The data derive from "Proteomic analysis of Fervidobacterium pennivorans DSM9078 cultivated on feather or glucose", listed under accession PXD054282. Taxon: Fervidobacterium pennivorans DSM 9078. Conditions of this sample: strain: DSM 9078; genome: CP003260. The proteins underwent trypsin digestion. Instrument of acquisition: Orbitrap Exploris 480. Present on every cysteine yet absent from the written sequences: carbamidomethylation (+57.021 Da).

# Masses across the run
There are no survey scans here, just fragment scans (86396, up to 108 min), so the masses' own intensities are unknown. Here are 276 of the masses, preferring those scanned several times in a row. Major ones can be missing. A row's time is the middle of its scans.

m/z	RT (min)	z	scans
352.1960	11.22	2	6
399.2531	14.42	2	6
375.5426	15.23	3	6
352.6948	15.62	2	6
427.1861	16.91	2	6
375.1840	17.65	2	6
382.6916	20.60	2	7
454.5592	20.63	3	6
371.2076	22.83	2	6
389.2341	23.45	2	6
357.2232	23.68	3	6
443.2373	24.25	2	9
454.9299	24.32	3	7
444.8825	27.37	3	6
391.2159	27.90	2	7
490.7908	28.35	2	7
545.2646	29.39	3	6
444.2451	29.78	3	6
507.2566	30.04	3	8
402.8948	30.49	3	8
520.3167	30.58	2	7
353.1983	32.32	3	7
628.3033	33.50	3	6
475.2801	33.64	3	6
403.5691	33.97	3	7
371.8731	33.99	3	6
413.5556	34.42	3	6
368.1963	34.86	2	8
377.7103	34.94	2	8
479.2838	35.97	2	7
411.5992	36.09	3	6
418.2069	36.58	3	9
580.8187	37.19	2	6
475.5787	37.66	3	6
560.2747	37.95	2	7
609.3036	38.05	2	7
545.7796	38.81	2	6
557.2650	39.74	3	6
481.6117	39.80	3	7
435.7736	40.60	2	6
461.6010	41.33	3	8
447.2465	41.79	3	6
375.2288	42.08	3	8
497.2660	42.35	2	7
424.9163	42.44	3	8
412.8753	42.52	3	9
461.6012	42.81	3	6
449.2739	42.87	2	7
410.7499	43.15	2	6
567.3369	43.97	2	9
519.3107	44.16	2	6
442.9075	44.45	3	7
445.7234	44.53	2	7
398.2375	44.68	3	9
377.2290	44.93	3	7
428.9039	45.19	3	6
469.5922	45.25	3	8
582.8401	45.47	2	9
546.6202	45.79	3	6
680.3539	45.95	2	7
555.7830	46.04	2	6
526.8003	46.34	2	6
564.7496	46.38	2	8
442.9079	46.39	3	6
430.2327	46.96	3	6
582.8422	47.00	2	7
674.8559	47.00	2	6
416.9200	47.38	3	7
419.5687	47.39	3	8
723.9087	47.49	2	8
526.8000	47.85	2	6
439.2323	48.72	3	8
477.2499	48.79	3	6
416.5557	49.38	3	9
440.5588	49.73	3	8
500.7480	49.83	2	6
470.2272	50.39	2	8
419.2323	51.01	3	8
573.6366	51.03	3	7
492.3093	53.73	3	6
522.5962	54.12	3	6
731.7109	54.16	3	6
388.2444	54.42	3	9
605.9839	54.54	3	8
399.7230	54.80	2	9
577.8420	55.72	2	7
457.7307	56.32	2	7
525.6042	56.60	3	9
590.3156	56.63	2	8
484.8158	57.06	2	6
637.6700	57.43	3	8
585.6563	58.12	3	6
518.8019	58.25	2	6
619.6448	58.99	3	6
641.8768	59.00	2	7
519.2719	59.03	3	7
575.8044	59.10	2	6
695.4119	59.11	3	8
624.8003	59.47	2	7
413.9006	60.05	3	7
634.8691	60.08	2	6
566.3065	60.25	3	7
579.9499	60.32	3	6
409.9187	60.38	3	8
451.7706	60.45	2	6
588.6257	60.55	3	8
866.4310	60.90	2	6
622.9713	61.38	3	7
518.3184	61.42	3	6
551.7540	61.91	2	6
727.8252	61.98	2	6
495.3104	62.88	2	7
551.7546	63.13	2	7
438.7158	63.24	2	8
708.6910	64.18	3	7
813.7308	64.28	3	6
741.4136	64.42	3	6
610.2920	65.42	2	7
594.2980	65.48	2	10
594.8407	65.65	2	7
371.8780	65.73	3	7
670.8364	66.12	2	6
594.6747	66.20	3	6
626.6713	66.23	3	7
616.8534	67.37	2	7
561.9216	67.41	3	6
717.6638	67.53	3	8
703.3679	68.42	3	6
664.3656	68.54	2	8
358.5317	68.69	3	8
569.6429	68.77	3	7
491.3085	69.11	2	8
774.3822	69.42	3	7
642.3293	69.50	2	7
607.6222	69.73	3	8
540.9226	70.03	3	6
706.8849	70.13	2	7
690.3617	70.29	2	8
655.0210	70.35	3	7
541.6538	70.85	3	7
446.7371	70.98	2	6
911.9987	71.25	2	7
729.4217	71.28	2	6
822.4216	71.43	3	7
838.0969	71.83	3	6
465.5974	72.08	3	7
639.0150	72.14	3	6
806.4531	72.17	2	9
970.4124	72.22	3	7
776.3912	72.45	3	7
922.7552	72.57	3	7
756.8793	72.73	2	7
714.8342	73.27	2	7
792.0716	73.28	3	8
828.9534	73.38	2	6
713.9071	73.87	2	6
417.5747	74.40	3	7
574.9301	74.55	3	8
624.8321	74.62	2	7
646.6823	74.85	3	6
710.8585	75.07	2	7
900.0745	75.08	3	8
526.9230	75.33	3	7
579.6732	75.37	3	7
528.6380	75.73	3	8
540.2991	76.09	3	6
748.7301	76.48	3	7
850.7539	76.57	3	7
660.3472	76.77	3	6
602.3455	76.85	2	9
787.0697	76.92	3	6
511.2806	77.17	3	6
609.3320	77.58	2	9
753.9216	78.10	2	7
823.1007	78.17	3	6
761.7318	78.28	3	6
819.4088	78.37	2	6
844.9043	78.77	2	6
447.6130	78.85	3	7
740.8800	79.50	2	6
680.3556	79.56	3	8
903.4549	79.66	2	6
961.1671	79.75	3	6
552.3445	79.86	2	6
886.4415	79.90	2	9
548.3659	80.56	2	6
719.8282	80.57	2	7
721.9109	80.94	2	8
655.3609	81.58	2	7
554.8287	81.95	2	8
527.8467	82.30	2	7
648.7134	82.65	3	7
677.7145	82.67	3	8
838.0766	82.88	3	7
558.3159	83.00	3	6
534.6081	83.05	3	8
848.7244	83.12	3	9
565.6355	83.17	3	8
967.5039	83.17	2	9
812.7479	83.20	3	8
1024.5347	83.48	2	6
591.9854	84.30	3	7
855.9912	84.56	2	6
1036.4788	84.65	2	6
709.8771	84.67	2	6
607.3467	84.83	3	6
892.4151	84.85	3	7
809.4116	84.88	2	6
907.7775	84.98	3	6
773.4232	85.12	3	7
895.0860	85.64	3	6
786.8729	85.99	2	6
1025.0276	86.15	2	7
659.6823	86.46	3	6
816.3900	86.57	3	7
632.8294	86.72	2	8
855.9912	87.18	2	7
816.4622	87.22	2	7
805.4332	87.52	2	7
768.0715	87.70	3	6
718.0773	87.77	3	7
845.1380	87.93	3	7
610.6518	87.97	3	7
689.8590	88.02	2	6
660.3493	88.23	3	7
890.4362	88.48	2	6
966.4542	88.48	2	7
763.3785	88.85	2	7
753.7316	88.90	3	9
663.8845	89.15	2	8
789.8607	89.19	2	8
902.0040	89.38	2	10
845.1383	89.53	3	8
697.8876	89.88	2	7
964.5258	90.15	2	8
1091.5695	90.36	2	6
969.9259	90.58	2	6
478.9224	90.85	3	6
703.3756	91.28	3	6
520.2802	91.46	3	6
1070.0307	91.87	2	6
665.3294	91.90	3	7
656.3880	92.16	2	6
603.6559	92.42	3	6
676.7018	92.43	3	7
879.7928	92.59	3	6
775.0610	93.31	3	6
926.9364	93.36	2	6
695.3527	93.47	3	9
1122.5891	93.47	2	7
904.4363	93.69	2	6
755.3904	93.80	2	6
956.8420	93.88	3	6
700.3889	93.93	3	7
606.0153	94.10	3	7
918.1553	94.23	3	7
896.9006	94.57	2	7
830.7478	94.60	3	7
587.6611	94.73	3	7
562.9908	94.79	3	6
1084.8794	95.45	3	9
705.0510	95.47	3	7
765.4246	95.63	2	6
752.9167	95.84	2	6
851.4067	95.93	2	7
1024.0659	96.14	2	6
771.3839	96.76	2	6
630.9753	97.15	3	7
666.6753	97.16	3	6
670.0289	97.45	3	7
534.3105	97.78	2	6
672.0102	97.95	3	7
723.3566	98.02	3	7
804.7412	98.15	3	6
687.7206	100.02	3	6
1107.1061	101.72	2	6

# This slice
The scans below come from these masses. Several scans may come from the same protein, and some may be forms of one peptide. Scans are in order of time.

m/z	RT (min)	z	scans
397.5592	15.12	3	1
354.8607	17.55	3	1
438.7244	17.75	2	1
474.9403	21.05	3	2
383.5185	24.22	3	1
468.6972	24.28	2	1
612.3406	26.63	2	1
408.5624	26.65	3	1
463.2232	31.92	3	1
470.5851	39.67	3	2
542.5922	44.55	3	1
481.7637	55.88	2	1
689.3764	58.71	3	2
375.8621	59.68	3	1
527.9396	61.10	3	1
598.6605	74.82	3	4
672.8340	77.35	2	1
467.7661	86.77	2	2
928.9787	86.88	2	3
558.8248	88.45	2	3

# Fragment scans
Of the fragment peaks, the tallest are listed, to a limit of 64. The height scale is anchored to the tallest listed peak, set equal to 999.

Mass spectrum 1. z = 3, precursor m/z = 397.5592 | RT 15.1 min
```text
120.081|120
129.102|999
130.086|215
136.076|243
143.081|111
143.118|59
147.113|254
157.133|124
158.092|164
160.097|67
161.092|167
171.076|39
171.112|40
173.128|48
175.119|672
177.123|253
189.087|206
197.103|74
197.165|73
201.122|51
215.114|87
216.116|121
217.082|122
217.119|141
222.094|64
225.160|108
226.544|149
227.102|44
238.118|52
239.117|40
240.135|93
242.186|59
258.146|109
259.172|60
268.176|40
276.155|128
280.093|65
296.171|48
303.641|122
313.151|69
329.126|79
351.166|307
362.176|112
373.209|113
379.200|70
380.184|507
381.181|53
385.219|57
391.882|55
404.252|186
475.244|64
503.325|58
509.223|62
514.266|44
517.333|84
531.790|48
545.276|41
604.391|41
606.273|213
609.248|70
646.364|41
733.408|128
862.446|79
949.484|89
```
Best match: KLSESEIKEK (very high, 99%)
From: Spermidine/putrescine import ATP-binding protein PotA (potA, H9U9X7)
Ions assigned:
| m/z | ion |
|---|---|
| 129.102 | y1-H2O |
| 130.086 | y1-NH3 |
| 147.113 | y1 |
| 225.160 | b2-NH3 |
| 242.186 | b2 |
| 258.146 | y2-H2O |
| 259.172 | y4++ |
| 276.155 | y2 |
| 391.882 | p-NH3+++ |
| 404.252 | y3 |
| 475.244 | y8++ |
| 514.266 | b9-NH3++ |
| 517.333 | y4 |
| 531.790 | y9++ |
| 733.408 | y6 |
| 862.446 | y7 |
| 949.484 | y8 |

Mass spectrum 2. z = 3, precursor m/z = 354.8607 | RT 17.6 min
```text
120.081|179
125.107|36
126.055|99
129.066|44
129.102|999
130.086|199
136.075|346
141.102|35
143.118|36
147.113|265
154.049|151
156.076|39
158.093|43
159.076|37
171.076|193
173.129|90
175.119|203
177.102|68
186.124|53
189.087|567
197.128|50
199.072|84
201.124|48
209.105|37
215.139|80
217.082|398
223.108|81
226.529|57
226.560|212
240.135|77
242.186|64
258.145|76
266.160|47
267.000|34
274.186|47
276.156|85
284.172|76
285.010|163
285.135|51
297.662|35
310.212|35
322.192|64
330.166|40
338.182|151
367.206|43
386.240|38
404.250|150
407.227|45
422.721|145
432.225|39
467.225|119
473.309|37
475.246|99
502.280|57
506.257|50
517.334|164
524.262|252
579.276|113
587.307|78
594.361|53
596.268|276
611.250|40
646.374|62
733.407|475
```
Compared with scan 1, the neutral mass is about 128.10 Da lighter. Recurring here: that scan's y1, y2, y3, y4, y6 and y8++.
Best match: LSESEIKEK (very high, 99%)
From: Spermidine/putrescine import ATP-binding protein PotA (potA, H9U9X7)
Ions assigned:
| m/z | ion |
|---|---|
| 129.102 | y1-H2O |
| 130.086 | y1-NH3 |
| 147.113 | y1 |
| 173.129 | a2 |
| 201.124 | b2 |
| 258.145 | y2-H2O |
| 276.156 | y2 |
| 330.166 | b3 |
| 367.206 | y6++ |
| 386.240 | y3-H2O |
| 404.250 | y3 |
| 422.721 | y7-H2O++ |
| 475.246 | y8++ |
| 517.334 | y4 |
| 646.374 | y5 |
| 733.407 | y6 |

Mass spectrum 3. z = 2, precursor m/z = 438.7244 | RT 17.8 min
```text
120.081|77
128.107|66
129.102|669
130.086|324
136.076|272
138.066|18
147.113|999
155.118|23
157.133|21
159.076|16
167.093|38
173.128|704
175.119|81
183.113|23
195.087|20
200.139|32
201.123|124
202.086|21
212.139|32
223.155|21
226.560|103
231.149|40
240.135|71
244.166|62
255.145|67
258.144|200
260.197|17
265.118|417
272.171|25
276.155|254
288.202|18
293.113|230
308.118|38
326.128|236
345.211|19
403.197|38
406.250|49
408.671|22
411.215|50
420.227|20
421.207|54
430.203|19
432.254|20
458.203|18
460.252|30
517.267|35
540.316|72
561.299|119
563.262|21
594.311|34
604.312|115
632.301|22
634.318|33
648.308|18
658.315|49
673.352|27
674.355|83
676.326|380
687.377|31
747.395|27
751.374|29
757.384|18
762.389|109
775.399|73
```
Best match: SIDTSTPR (very high, 98%)
From: Universal bacterial protein YeaZ (Ferpe_1489, H9UDG5)
Ions assigned:
| m/z | ion |
|---|---|
| 173.128 | a2 |
| 175.119 | y1 |
| 183.113 | b2-H2O |
| 201.123 | b2 |
| 255.145 | y2-NH3 |
| 272.171 | y2 |
| 460.252 | y4 |
| 561.299 | y5 |
| 658.315 | y6-H2O |
| 676.326 | y6 |

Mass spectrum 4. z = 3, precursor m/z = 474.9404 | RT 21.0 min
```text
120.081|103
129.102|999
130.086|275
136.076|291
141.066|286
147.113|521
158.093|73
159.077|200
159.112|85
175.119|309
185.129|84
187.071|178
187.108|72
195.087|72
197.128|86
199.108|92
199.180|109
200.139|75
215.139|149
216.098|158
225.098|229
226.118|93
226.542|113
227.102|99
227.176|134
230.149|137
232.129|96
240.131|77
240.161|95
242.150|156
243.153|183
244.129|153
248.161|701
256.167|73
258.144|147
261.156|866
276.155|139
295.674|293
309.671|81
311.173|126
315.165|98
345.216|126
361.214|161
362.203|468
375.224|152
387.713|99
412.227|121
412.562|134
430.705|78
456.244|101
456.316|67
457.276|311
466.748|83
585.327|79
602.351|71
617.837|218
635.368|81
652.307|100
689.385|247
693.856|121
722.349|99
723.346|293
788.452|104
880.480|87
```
Best match: AKHGIQVSQVVEK (very high, 99%)
From: Universal bacterial protein YeaZ (Ferpe_1489, H9UDG5)
Ions assigned:
| m/z | ion |
|---|---|
| 129.102 | y1-H2O |
| 130.086 | y1-NH3 |
| 147.113 | y1 |
| 200.139 | b2 |
| 258.144 | y2-H2O |
| 276.155 | y2 |
| 309.671 | b6-NH3++ |
| 375.224 | y3 |
| 466.748 | b9-NH3++ |
| 585.327 | y5-NH3 |
| 602.351 | y5 |
| 635.368 | b6 |
| 689.385 | y6 |
| 788.452 | y7 |

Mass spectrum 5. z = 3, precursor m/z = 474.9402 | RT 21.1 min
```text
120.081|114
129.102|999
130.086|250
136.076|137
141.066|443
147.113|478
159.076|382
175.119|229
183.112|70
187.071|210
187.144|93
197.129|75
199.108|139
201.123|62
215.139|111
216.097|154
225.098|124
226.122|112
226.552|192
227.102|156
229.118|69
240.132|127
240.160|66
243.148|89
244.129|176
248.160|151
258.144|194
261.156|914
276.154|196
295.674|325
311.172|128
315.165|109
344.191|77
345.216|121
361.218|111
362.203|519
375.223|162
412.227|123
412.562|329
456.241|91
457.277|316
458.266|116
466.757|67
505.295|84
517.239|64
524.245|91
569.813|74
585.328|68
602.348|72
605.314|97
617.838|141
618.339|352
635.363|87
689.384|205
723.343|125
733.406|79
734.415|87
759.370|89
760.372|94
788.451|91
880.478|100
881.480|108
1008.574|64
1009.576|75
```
The same precursor as scan 4 and at about the same time. Shared peaks include scan 4's b6, y1, y2, y3, y5, y6 and y7.
Best match: AKHGIQVSQVVEK (very high, 99%)
From: Universal bacterial protein YeaZ (Ferpe_1489, H9UDG5)
Ions assigned:
| m/z | ion |
|---|---|
| 129.102 | y1-H2O |
| 130.086 | y1-NH3 |
| 147.113 | y1 |
| 183.112 | b2-NH3 |
| 258.144 | y2-H2O |
| 276.154 | y2 |
| 315.165 | int. QVS |
| 375.223 | y3 |
| 585.328 | y5-NH3 |
| 602.348 | y5 |
| 618.339 | b6-NH3 |
| 635.363 | b6 |
| 689.384 | y6 |
| 788.451 | y7 |
Another precursor seems to contribute: ADPEKFKTEVEK (3+, m/z 474.25): b2 187.071, y5 605.314, y6 733.406, y7 880.478, y8 1008.574

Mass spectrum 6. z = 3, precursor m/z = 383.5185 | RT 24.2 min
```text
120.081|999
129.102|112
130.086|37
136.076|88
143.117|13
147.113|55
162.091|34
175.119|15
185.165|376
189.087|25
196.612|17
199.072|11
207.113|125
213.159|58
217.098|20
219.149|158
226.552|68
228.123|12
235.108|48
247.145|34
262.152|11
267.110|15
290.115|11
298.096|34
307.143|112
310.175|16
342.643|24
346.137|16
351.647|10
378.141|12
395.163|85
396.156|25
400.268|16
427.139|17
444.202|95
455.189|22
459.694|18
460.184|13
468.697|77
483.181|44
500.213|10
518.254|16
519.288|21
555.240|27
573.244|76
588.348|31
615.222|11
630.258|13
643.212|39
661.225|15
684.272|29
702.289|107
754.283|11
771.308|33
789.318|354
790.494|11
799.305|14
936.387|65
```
Best match: LVFSEEHCK (very high, 99%)
From: Uncharacterized protein (Ferpe_0597, H9UB34)
Ions assigned:
| m/z | ion |
|---|---|
| 120.081 | immonium F |
| 129.102 | y1-H2O |
| 130.086 | y1-NH3 |
| 147.113 | y1 |
| 185.165 | a2 |
| 207.113 | int. FS-CO |
| 213.159 | b2 |
| 217.098 | int. FS-H2O |
| 219.149 | int. VF-CO |
| 235.108 | int. FS |
| 247.145 | int. VF |
| 267.110 | int. EH |
| 290.115 | y2-NH3 |
| 298.096 | int. HC |
| 307.143 | y2 |
| 342.643 | y5-H2O++ |
| 351.647 | y5++ |
| 395.163 | y6++ |
| 427.139 | int. EHC |
| 444.202 | y3 |
| 459.694 | y7-H2O++ |
| 460.184 | y7-NH3++ |
| 468.697 | y7++ |
| 483.181 | int. SEEH |
| 573.244 | y4 |
| 684.272 | y5-H2O |
| 702.289 | y5 |
| 771.308 | y6-H2O |
| 789.318 | y6 |
| 936.387 | y7 |

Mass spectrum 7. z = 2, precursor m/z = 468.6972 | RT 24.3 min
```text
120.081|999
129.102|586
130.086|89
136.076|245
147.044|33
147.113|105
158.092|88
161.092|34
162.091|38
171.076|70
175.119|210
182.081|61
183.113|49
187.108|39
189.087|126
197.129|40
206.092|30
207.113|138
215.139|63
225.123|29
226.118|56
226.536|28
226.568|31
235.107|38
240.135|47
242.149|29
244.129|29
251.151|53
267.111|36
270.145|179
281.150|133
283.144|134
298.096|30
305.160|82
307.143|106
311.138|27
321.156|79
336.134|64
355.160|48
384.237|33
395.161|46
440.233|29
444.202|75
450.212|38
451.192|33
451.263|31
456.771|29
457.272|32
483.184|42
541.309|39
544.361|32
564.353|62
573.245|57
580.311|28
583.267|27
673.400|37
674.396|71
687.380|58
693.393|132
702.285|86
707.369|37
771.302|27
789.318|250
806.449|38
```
Against scan 6, the neutral mass is about 212.15 Da lighter. Shared peaks include that scan's y1, y2, y3, y4, y5, y6 and y6++.
Best match: FSEEHCK (very high, 99%)
From: Uncharacterized protein (Ferpe_0597, H9UB34)
Ions assigned:
| m/z | ion |
|---|---|
| 120.081 | immonium F |
| 129.102 | y1-H2O |
| 130.086 | y1-NH3 |
| 147.113 | y1 |
| 207.113 | a2 |
| 235.107 | b2 |
| 307.143 | y2 |
| 395.161 | y6++ |
| 444.202 | y3 |
| 483.184 | int. SEEH |
| 573.245 | y4 |
| 702.285 | y5 |
| 771.302 | y6-H2O |
| 789.318 | y6 |

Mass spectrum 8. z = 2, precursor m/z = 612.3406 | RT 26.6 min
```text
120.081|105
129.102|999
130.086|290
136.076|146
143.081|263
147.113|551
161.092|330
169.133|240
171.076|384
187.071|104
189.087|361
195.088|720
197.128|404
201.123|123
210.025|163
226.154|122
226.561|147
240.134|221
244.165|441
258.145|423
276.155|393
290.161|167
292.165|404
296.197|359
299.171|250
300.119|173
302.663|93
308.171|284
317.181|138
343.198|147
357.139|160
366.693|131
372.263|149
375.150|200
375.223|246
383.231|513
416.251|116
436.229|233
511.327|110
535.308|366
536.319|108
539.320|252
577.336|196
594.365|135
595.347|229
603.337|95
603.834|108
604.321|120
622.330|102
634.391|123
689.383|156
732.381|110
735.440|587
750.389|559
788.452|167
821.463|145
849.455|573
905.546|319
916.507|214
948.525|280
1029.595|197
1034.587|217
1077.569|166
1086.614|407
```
Relative to scan 5, the neutral mass is about 199.13 Da lighter. Shared peaks include scan 5's y1, y2, y3, y6 and y7. Moved by the same mass: that scan's b6 to 436.229 (b4 here).
Best match: HGIQVSQVVEK (very high, 99%)
From: Universal bacterial protein YeaZ (Ferpe_1489, H9UDG5)
Ions assigned:
| m/z | ion |
|---|---|
| 129.102 | y1-H2O |
| 130.086 | y1-NH3 |
| 147.113 | y1 |
| 195.088 | b2 |
| 258.145 | y2-H2O |
| 276.155 | y2 |
| 290.161 | b3-H2O |
| 299.171 | int. GIQ |
| 302.663 | b6-H2O++ |
| 308.171 | b3 |
| 366.693 | b7-H2O++ |
| 375.223 | y3 |
| 436.229 | b4 |
| 603.337 | p-H2O++ |
| 603.834 | p-H2O++ iso1 |
| 604.321 | b6-H2O |
| 622.330 | b6 |
| 689.383 | y6 |
| 732.381 | b7-H2O |
| 750.389 | b7 |
| 788.452 | y7 |
| 821.463 | a8 |
| 849.455 | b8 |
| 916.507 | y8 |
| 948.525 | b9 |
| 1029.595 | y9 |
| 1077.569 | b10 |
| 1086.614 | y10 |

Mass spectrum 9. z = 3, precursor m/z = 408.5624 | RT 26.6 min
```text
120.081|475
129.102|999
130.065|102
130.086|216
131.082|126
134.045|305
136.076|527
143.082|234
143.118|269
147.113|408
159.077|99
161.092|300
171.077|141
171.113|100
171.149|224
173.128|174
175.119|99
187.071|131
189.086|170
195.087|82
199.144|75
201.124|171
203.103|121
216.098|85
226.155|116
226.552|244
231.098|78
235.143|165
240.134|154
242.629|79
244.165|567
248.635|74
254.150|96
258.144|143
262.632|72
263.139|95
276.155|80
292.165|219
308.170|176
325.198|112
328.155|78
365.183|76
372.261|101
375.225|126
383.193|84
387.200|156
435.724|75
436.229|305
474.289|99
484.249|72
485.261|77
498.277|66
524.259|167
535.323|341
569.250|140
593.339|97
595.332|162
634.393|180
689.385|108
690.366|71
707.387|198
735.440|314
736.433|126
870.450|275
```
The same neutral mass as scan 8, at another charge and at about the same time. Shared peaks include that scan's b2, b3, b4, y1, y2, y3 and y6.
Best match: HGIQVSQVVEK (very high, 99%)
From: Universal bacterial protein YeaZ (Ferpe_1489, H9UDG5)
Ions assigned:
| m/z | ion |
|---|---|
| 129.102 | y1-H2O |
| 130.065 | y2-NH3++ |
| 130.086 | y1-NH3 |
| 147.113 | y1 |
| 195.087 | b2 |
| 258.144 | y2-H2O |
| 276.155 | y2 |
| 308.170 | b3 |
| 375.225 | y3 |
| 436.229 | b4 |
| 474.289 | y4 |
| 689.385 | y6 |

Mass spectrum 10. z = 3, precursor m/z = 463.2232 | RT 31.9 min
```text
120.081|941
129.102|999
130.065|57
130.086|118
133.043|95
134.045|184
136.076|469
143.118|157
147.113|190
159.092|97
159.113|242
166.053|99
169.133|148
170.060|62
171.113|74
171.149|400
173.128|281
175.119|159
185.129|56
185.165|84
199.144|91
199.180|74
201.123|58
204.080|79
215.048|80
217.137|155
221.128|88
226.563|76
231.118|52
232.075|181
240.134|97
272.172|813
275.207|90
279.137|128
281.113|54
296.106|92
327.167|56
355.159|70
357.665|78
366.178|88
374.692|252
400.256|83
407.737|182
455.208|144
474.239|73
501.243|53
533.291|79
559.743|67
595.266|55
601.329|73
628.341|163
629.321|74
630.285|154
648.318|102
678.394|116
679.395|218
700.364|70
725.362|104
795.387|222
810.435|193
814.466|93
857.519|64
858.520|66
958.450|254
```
Best match: VVACYFDEEKK (very high, 99%)
From: Universal bacterial protein YeaZ (Ferpe_1489, H9UDG5)
Ions assigned:
| m/z | ion |
|---|---|
| 120.081 | immonium F |
| 129.102 | y1-H2O |
| 130.086 | y1-NH3 |
| 133.043 | immonium C(cam) |
| 136.076 | immonium Y |
| 147.113 | y1 |
| 171.149 | a2 |
| 199.144 | b2 |
| 275.207 | y2 |
| 533.291 | y4 |
| 559.743 | y8++ |
| 595.266 | y9++ |
| 648.318 | y5 |
| 795.387 | y6 |
| 958.450 | y7 |

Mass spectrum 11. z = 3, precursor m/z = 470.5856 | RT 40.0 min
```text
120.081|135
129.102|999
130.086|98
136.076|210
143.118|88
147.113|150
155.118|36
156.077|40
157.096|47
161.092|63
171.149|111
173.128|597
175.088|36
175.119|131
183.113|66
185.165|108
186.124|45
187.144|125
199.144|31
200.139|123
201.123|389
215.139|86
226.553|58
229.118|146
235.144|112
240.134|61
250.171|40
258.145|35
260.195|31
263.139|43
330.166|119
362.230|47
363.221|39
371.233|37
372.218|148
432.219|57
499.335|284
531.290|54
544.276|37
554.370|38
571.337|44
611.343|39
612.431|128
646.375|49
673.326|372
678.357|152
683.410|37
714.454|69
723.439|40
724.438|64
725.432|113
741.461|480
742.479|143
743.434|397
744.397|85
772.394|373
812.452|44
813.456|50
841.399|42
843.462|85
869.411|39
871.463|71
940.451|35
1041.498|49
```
Best match: unassigned

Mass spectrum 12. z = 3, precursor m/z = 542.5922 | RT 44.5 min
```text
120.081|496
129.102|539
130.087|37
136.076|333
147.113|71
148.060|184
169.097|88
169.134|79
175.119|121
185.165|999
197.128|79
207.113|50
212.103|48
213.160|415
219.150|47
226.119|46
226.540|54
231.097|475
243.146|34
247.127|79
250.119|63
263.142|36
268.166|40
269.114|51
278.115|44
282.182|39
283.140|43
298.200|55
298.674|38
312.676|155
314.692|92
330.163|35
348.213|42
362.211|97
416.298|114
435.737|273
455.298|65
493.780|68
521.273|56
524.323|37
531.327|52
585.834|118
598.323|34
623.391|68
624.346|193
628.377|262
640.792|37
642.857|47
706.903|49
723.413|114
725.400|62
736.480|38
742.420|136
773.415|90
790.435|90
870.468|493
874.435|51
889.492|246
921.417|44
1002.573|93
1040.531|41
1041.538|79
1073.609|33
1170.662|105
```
Best match: no confident match

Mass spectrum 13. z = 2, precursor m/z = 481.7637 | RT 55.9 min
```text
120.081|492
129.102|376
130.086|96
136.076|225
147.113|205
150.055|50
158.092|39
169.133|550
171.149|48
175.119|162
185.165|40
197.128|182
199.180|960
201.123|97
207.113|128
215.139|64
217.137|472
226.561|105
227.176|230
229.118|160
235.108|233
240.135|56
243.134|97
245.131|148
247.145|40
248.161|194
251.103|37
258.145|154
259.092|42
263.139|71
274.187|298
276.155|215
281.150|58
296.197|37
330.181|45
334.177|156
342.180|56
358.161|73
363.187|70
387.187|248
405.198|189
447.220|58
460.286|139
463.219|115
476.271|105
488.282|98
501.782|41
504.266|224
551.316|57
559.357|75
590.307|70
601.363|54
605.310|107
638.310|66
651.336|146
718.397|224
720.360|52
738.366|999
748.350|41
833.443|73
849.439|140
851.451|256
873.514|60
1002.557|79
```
Best match: IMIELDTK (very high, 99%)
From: Universal bacterial protein YeaZ (Ferpe_1489, H9UDG5)
Ions assigned:
| m/z | ion |
|---|---|
| 129.102 | y1-H2O |
| 130.086 | y1-NH3 |
| 147.113 | y1 |
| 217.137 | a2 |
| 245.131 | b2 |
| 248.161 | y2 |
| 363.187 | y3 |
| 476.271 | y4 |
| 605.310 | y5 |
| 718.397 | y6 |
| 849.439 | y7 |
Another precursor seems to contribute: FPVVEADKVTLAR (3+, m/z 482.28): y1 175.119, y4 460.286, y5 559.357, y8 873.514, y9 1002.557

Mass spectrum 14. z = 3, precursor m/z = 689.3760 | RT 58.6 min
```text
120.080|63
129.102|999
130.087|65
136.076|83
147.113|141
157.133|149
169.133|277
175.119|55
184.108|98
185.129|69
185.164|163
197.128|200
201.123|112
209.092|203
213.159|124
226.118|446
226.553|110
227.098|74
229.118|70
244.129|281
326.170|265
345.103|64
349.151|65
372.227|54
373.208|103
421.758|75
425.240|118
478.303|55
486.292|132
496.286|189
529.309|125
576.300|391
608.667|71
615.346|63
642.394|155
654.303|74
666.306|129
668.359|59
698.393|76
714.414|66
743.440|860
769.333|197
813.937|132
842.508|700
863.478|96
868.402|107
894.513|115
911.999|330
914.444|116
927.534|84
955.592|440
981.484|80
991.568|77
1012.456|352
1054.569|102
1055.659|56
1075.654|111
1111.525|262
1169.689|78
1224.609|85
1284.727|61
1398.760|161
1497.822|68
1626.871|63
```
Best match: DKPVEVNDDVLVTLRPEK (very high, 99%)
From: Spermidine/putrescine import ATP-binding protein PotA (potA, H9U9X7)
Ions assigned:
| m/z | ion |
|---|---|
| 129.102 | y1-H2O |
| 130.087 | y1-NH3 |
| 147.113 | y1 |
| 169.133 | int. PV-CO |
| 185.164 | int. VL-CO |
| 197.128 | int. PV |
| 201.123 | int. VT |
| 213.159 | int. VL |
| 226.118 | b2-H2O |
| 229.118 | int. VE |
| 244.129 | b2 |
| 326.170 | b6-NH3++ |
| 345.103 | int. NDD |
| 372.227 | y6++ |
| 373.208 | y3 |
| 421.758 | y7++ |
| 425.240 | int. PVEV |
| 478.303 | y8++ |
| 496.286 | int. LRPE |
| 529.309 | y4 |
| 642.394 | y5 |
| 668.359 | b6 |
| 743.440 | y6 |
| 813.937 | y14++ |
| 842.508 | y7 |
| 863.478 | y15++ |
| 911.999 | y16++ |
| 955.592 | y8 |
| 1012.456 | b9 |
| 1111.525 | b10 |
| 1169.689 | y10 |
| 1224.609 | b11 |
| 1398.760 | y12 |
| 1497.822 | y13 |
| 1626.871 | y14 |

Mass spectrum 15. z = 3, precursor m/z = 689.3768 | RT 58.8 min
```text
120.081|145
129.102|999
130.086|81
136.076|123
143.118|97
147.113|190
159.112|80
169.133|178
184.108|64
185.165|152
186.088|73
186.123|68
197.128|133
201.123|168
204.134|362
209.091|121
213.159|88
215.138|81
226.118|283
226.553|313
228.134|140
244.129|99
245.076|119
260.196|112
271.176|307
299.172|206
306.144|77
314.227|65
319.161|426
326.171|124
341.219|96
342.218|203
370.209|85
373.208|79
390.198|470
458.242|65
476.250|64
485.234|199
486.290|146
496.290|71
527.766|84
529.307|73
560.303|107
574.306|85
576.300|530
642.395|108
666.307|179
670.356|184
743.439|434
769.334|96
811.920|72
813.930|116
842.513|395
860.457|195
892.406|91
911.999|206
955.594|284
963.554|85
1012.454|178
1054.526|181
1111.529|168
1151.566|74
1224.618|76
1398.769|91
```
The same precursor as scan 14 and at about the same time. Shared peaks include scan 14's y4, y5, y6, y7, y8, y12, y14++ and y16++.
Best match: DKPVEVNDDVLVTLRPEK (very high, 99%)
From: Spermidine/putrescine import ATP-binding protein PotA (potA, H9U9X7)
Ions assigned:
| m/z | ion |
|---|---|
| 129.102 | y1-H2O |
| 130.086 | y1-NH3 |
| 147.113 | y1 |
| 226.118 | b2-H2O |
| 244.129 | b2 |
| 326.171 | b6-NH3++ |
| 373.208 | y3 |
| 496.290 | int. LRPE |
| 529.307 | y4 |
| 642.395 | y5 |
| 743.439 | y6 |
| 813.930 | y14++ |
| 842.513 | y7 |
| 911.999 | y16++ |
| 955.594 | y8 |
| 1012.454 | b9 |
| 1111.529 | b10 |
| 1224.618 | b11 |
| 1398.769 | y12 |

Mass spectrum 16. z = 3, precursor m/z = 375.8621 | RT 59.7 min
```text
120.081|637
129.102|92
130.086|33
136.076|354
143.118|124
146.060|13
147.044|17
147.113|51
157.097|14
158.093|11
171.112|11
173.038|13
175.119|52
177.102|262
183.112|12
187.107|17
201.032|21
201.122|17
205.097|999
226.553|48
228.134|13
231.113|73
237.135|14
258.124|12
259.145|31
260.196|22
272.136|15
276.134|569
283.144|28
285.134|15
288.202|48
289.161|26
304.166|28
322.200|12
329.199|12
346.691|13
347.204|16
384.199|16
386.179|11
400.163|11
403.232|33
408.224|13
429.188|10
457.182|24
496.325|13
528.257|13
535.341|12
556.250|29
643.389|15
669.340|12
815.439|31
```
Best match: YFGDFHVLK (very high, 99%)
From: Spermidine/putrescine import ATP-binding protein PotA (potA, H9U9X7)
Ions assigned:
| m/z | ion |
|---|---|
| 120.081 | immonium F |
| 129.102 | y1-H2O |
| 130.086 | y1-NH3 |
| 136.076 | immonium Y |
| 147.113 | y1 |
| 260.196 | y2 |
| 283.144 | a2 |
| 322.200 | y5++ |
| 400.163 | int. DFH |
| 408.224 | y7++ |
| 457.182 | int. GDFH |
| 496.325 | y4 |
| 643.389 | y5 |
| 815.439 | y7 |

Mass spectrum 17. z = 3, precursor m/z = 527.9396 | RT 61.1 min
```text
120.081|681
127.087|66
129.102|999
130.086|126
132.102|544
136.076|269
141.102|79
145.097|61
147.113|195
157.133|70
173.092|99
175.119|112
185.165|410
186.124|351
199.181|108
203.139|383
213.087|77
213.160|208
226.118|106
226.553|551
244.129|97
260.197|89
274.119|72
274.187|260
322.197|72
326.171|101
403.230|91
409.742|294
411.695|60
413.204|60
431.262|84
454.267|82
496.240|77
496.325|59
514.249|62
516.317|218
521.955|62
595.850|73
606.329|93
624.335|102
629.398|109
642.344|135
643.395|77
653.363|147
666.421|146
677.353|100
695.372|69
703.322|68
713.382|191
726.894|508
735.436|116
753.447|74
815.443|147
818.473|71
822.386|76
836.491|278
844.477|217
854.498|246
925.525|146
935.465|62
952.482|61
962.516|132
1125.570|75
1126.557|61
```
Against scan 16, the neutral mass is about 456.23 Da heavier. The peaks in common include that scan's y1, y2, y4, y5, y5++ and y7.
Best match: NVDKYFGDFHVLK (high, 95%)
From: Spermidine/putrescine import ATP-binding protein PotA (potA, H9U9X7)
Ions assigned:
| m/z | ion |
|---|---|
| 120.081 | immonium F |
| 129.102 | y1-H2O |
| 130.086 | y1-NH3 |
| 136.076 | immonium Y |
| 147.113 | y1 |
| 186.124 | a2 |
| 260.197 | y2 |
| 322.197 | y5++ |
| 496.325 | y4 |
| 643.395 | y5 |
| 815.443 | y7 |
| 962.516 | y8 |
| 1125.570 | y9 |

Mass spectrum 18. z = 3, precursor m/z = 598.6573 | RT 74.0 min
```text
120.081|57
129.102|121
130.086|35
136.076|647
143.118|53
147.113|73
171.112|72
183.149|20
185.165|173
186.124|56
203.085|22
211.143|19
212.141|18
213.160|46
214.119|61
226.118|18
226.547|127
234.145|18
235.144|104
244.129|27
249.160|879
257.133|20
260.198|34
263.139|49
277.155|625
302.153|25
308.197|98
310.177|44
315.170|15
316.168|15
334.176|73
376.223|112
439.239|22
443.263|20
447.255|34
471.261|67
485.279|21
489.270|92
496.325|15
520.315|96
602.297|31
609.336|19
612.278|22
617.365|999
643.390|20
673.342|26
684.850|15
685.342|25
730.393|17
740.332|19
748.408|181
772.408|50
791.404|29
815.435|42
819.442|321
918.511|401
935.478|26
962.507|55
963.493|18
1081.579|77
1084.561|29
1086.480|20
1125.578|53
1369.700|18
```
Compared with scan 17, the neutral mass is about 212.15 Da heavier. Shared peaks include scan 17's y1, y2, y4, y5, y7, y8 and y9.
Best match: IVNVDKYFGDFHVLK (very high, 99%)
From: Spermidine/putrescine import ATP-binding protein PotA (potA, H9U9X7)
Ions assigned:
| m/z | ion |
|---|---|
| 120.081 | immonium F |
| 129.102 | y1-H2O |
| 130.086 | y1-NH3 |
| 136.076 | immonium Y |
| 147.113 | y1 |
| 185.165 | a2 |
| 213.160 | b2 |
| 260.198 | y2 |
| 310.177 | b3-NH3 |
| 496.325 | y4 |
| 643.390 | y5 |
| 684.850 | y11++ |
| 791.404 | y13++ |
| 815.435 | y7 |
| 962.507 | y8 |
| 1125.578 | y9 |

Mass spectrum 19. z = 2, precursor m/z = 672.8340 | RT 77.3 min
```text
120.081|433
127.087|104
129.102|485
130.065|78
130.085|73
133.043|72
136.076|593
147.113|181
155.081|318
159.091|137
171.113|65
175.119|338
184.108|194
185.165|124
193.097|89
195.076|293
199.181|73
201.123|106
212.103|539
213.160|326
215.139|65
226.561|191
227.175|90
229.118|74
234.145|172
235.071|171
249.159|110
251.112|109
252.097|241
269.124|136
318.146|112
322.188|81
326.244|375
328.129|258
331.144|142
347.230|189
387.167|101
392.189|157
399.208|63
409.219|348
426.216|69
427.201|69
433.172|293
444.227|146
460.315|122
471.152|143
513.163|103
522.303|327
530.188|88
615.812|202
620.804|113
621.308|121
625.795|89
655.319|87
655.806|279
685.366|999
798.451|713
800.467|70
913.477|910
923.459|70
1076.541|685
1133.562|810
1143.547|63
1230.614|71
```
Best match: NPGYDIYISFR (very high, 99%)
From: Uncharacterized protein (Ferpe_0597, H9UB34)
Ions assigned:
| m/z | ion |
|---|---|
| 120.081 | immonium F |
| 127.087 | int. PG-CO |
| 136.076 | immonium Y |
| 155.081 | int. PG |
| 175.119 | y1 |
| 184.108 | a2 |
| 195.076 | b2-NH3 |
| 201.123 | int. IS |
| 212.103 | b2 |
| 229.118 | int. DI |
| 251.112 | b3-H2O |
| 252.097 | b3-NH3 |
| 269.124 | b3 |
| 318.146 | int. PGY |
| 322.188 | y2 |
| 392.189 | y3-NH3 |
| 409.219 | y3 |
| 433.172 | int. PGYD |
| 522.303 | y4 |
| 530.188 | b5-NH3 |
| 615.812 | y10++ |
| 685.366 | y5 |
| 798.451 | y6 |
| 913.477 | y7 |
| 1076.541 | y8 |
| 1133.562 | y9 |
| 1230.614 | y10 |

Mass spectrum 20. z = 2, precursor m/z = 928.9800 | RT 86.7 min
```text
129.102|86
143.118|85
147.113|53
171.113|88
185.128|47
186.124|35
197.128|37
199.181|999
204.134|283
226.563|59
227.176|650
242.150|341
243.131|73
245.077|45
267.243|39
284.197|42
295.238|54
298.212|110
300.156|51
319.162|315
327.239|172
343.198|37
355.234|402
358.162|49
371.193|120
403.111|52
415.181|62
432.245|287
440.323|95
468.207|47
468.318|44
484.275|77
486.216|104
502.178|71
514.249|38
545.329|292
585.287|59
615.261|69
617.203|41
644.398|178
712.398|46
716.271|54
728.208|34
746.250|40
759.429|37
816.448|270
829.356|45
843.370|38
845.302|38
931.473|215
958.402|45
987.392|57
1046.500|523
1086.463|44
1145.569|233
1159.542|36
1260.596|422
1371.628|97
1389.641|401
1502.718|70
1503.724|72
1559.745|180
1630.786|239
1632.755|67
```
Best match: IIAGLEDVDDGDVLLDGK (very high, 99%)
From: Spermidine/putrescine import ATP-binding protein PotA (potA, H9U9X7)
Ions assigned:
| m/z | ion |
|---|---|
| 129.102 | y1-H2O |
| 143.118 | int. GL-CO |
| 147.113 | y1 |
| 171.113 | int. GL |
| 185.128 | int. IA |
| 186.124 | y2-H2O |
| 199.181 | a2 |
| 204.134 | y2 |
| 227.176 | b2 |
| 242.150 | int. IAG |
| 245.077 | int. ED |
| 298.212 | b3 |
| 300.156 | int. GLE |
| 319.162 | y3 |
| 327.239 | a4 |
| 355.234 | b4 |
| 358.162 | int. LED |
| 371.193 | int. AGLE |
| 403.111 | int. DDGD |
| 415.181 | int. GLED |
| 432.245 | y4 |
| 440.323 | a5 |
| 468.318 | b5 |
| 545.329 | y5 |
| 644.398 | y6 |
| 759.429 | y7 |
| 816.448 | y8 |
| 931.473 | y9 |
| 1046.500 | y10 |
| 1145.569 | y11 |
| 1260.596 | y12 |
| 1371.628 | y13-H2O |
| 1389.641 | y13 |
| 1502.718 | y14 |
| 1503.724 | y14 iso1 |
| 1559.745 | y15 |
| 1630.786 | y16 |

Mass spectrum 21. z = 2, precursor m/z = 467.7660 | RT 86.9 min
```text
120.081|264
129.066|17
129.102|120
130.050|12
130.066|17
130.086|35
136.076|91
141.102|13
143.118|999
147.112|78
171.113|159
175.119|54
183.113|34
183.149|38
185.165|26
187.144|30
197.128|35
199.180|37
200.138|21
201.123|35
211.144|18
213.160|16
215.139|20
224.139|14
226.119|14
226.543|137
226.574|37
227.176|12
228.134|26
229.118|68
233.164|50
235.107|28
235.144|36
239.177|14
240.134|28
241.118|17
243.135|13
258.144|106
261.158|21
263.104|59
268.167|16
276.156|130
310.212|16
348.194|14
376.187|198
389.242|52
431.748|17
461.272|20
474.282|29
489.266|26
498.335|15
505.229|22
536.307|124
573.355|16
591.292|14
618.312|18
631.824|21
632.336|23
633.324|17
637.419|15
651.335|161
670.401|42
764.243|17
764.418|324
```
Best match: GILDFIEK (very high, 99%)
From: Uncharacterized protein (Ferpe_0597, H9UB34)
Ions assigned:
| m/z | ion |
|---|---|
| 120.081 | immonium F |
| 129.102 | y1-H2O |
| 130.086 | y1-NH3 |
| 143.118 | a2 |
| 147.112 | y1 |
| 171.113 | b2 |
| 199.180 | int. IL-CO |
| 201.123 | int. LD-CO |
| 215.139 | int. IE-CO |
| 227.176 | int. IL |
| 229.118 | int. LD |
| 233.164 | int. FI-CO |
| 235.107 | int. DF-CO |
| 243.135 | int. IE |
| 258.144 | y2-H2O |
| 261.158 | int. FI |
| 263.104 | int. DF |
| 276.156 | y2 |
| 376.187 | int. LDF |
| 389.242 | y3 |
| 505.229 | int. DFIE |
| 536.307 | y4 |
| 633.324 | y5-H2O |
| 651.335 | y5 |
| 764.418 | y6 |

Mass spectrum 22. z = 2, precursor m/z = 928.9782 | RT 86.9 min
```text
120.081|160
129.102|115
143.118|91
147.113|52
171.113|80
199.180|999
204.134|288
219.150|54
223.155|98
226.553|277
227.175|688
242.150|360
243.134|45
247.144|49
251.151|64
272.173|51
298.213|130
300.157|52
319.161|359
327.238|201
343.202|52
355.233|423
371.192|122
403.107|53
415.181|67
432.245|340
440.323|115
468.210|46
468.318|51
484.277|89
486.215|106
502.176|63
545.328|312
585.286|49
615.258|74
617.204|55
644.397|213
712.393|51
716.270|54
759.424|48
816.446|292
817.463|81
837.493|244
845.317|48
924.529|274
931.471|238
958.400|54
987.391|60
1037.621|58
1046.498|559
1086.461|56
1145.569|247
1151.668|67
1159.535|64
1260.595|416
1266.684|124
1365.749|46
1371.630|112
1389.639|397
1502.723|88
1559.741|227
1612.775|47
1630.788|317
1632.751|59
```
Same precursor as scan 20 and at about the same time. Shared peaks include scan 20's y9, y10, y11, y12, y13, y14, y15 and y16.
Best match: IIAGLEDVDDGDVLLDGK (very high, 99%)
From: Spermidine/putrescine import ATP-binding protein PotA (potA, H9U9X7)
Ions assigned:
| m/z | ion |
|---|---|
| 129.102 | y1-H2O |
| 143.118 | int. GL-CO |
| 147.113 | y1 |
| 171.113 | int. GL |
| 199.180 | a2 |
| 204.134 | y2 |
| 227.175 | b2 |
| 242.150 | int. IAG |
| 243.134 | int. LE |
| 298.213 | b3 |
| 300.157 | int. GLE |
| 319.161 | y3 |
| 327.238 | a4 |
| 355.233 | b4 |
| 371.192 | int. AGLE |
| 403.107 | int. DDGD |
| 415.181 | int. GLED |
| 432.245 | y4 |
| 440.323 | a5 |
| 468.318 | b5 |
| 545.328 | y5 |
| 644.397 | y6 |
| 712.393 | b7 |
| 759.424 | y7 |
| 816.446 | y8 |
| 931.471 | y9 |
| 1046.498 | y10 |
| 1145.569 | y11 |
| 1260.595 | y12 |
| 1371.630 | y13-H2O |
| 1389.639 | y13 |
| 1502.723 | y14 |
| 1559.741 | y15 |
| 1612.775 | y16-H2O |
| 1630.788 | y16 |

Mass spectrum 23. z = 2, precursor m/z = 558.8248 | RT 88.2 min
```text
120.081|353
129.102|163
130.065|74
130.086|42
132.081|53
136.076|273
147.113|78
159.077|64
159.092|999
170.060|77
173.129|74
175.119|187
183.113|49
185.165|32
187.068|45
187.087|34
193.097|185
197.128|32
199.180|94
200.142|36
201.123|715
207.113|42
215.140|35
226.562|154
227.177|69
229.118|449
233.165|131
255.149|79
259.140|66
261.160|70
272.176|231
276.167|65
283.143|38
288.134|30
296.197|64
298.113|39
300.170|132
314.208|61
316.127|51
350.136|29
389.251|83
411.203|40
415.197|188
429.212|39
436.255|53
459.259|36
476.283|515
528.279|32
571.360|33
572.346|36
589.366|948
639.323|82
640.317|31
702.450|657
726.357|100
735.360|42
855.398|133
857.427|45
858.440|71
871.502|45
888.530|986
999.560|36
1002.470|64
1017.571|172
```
Best match: VEWLLSLTR (very high, 99%)
From: Spermidine/putrescine import ATP-binding protein PotA (potA, H9U9X7)
Ions assigned:
| m/z | ion |
|---|---|
| 159.092 | immonium W |
| 175.119 | y1 |
| 197.128 | int. LT-H2O |
| 199.180 | int. LL-CO |
| 201.123 | a2 |
| 215.140 | int. LT |
| 227.177 | int. LL |
| 229.118 | b2 |
| 259.140 | y2-NH3 |
| 272.176 | int. WL-CO |
| 276.167 | y2 |
| 288.134 | int. EW-CO |
| 296.197 | int. LLS-H2O |
| 300.170 | int. WL |
| 314.208 | int. LLS |
| 316.127 | int. EW |
| 389.251 | y3 |
| 411.203 | int. EWL-H2O |
| 415.197 | b3 |
| 429.212 | int. EWL |
| 436.255 | y7-NH3++ |
| 459.259 | y4-NH3 |
| 476.283 | y4 |
| 528.279 | b4 |
| 571.360 | y5-H2O |
| 572.346 | y5-NH3 |
| 589.366 | y5 |
| 702.450 | y6 |
| 871.502 | y7-NH3 |
| 888.530 | y7 |
| 999.560 | y8-H2O |
| 1017.571 | y8 |

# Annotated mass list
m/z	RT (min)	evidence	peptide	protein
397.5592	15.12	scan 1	KLSESEIKEK	potA
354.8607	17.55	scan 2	LSESEIKEK	potA
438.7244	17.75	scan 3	SIDTSTPR	Universal bacterial protein YeaZ (H9UDG5)
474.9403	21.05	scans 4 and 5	AKHGIQVSQVVEK	Universal bacterial protein YeaZ (H9UDG5)
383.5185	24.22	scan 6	LVFSEEHCK	Uncharacterized protein (H9UB34)
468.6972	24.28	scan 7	FSEEHCK	Uncharacterized protein (H9UB34)
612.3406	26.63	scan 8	HGIQVSQVVEK	Universal bacterial protein YeaZ (H9UDG5)
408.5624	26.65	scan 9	HGIQVSQVVEK	Universal bacterial protein YeaZ (H9UDG5)
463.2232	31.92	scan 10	VVACYFDEEKK	Universal bacterial protein YeaZ (H9UDG5)
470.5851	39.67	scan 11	unlabelled	-
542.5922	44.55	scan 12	unlabelled	-
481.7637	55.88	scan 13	IMIELDTK	Universal bacterial protein YeaZ (H9UDG5)
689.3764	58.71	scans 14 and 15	DKPVEVNDDVLVTLRPEK	potA
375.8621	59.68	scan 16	YFGDFHVLK	potA
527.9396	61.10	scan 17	NVDKYFGDFHVLK	potA
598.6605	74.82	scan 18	IVNVDKYFGDFHVLK	potA
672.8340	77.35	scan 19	NPGYDIYISFR	Uncharacterized protein (H9UB34)
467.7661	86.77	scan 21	GILDFIEK	Uncharacterized protein (H9UB34)
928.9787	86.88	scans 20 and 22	IIAGLEDVDDGDVLLDGK	potA
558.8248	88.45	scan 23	VEWLLSLTR	potA

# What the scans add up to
- Scans 1, 2, 14, 15, 16, 17, 18, 20, 22 and 23: 8 peptides of Spermidine/putrescine import ATP-binding protein PotA (potA, H9U9X7). These scans cover residues 8-22, 50-67, 106-124 and 270-287 of its 371 residues.
- Scans 3, 4, 5, 8, 9, 10 and 13: 5 peptides of Universal bacterial protein YeaZ (Ferpe_1489, H9UDG5). These scans cover residues 5-44 of its 233 residues.
- Scans 6, 7, 19 and 21: 4 peptides of Uncharacterized protein (Ferpe_0597, H9UB34). These scans cover residues 358-376 and 383-391 of its 398 residues.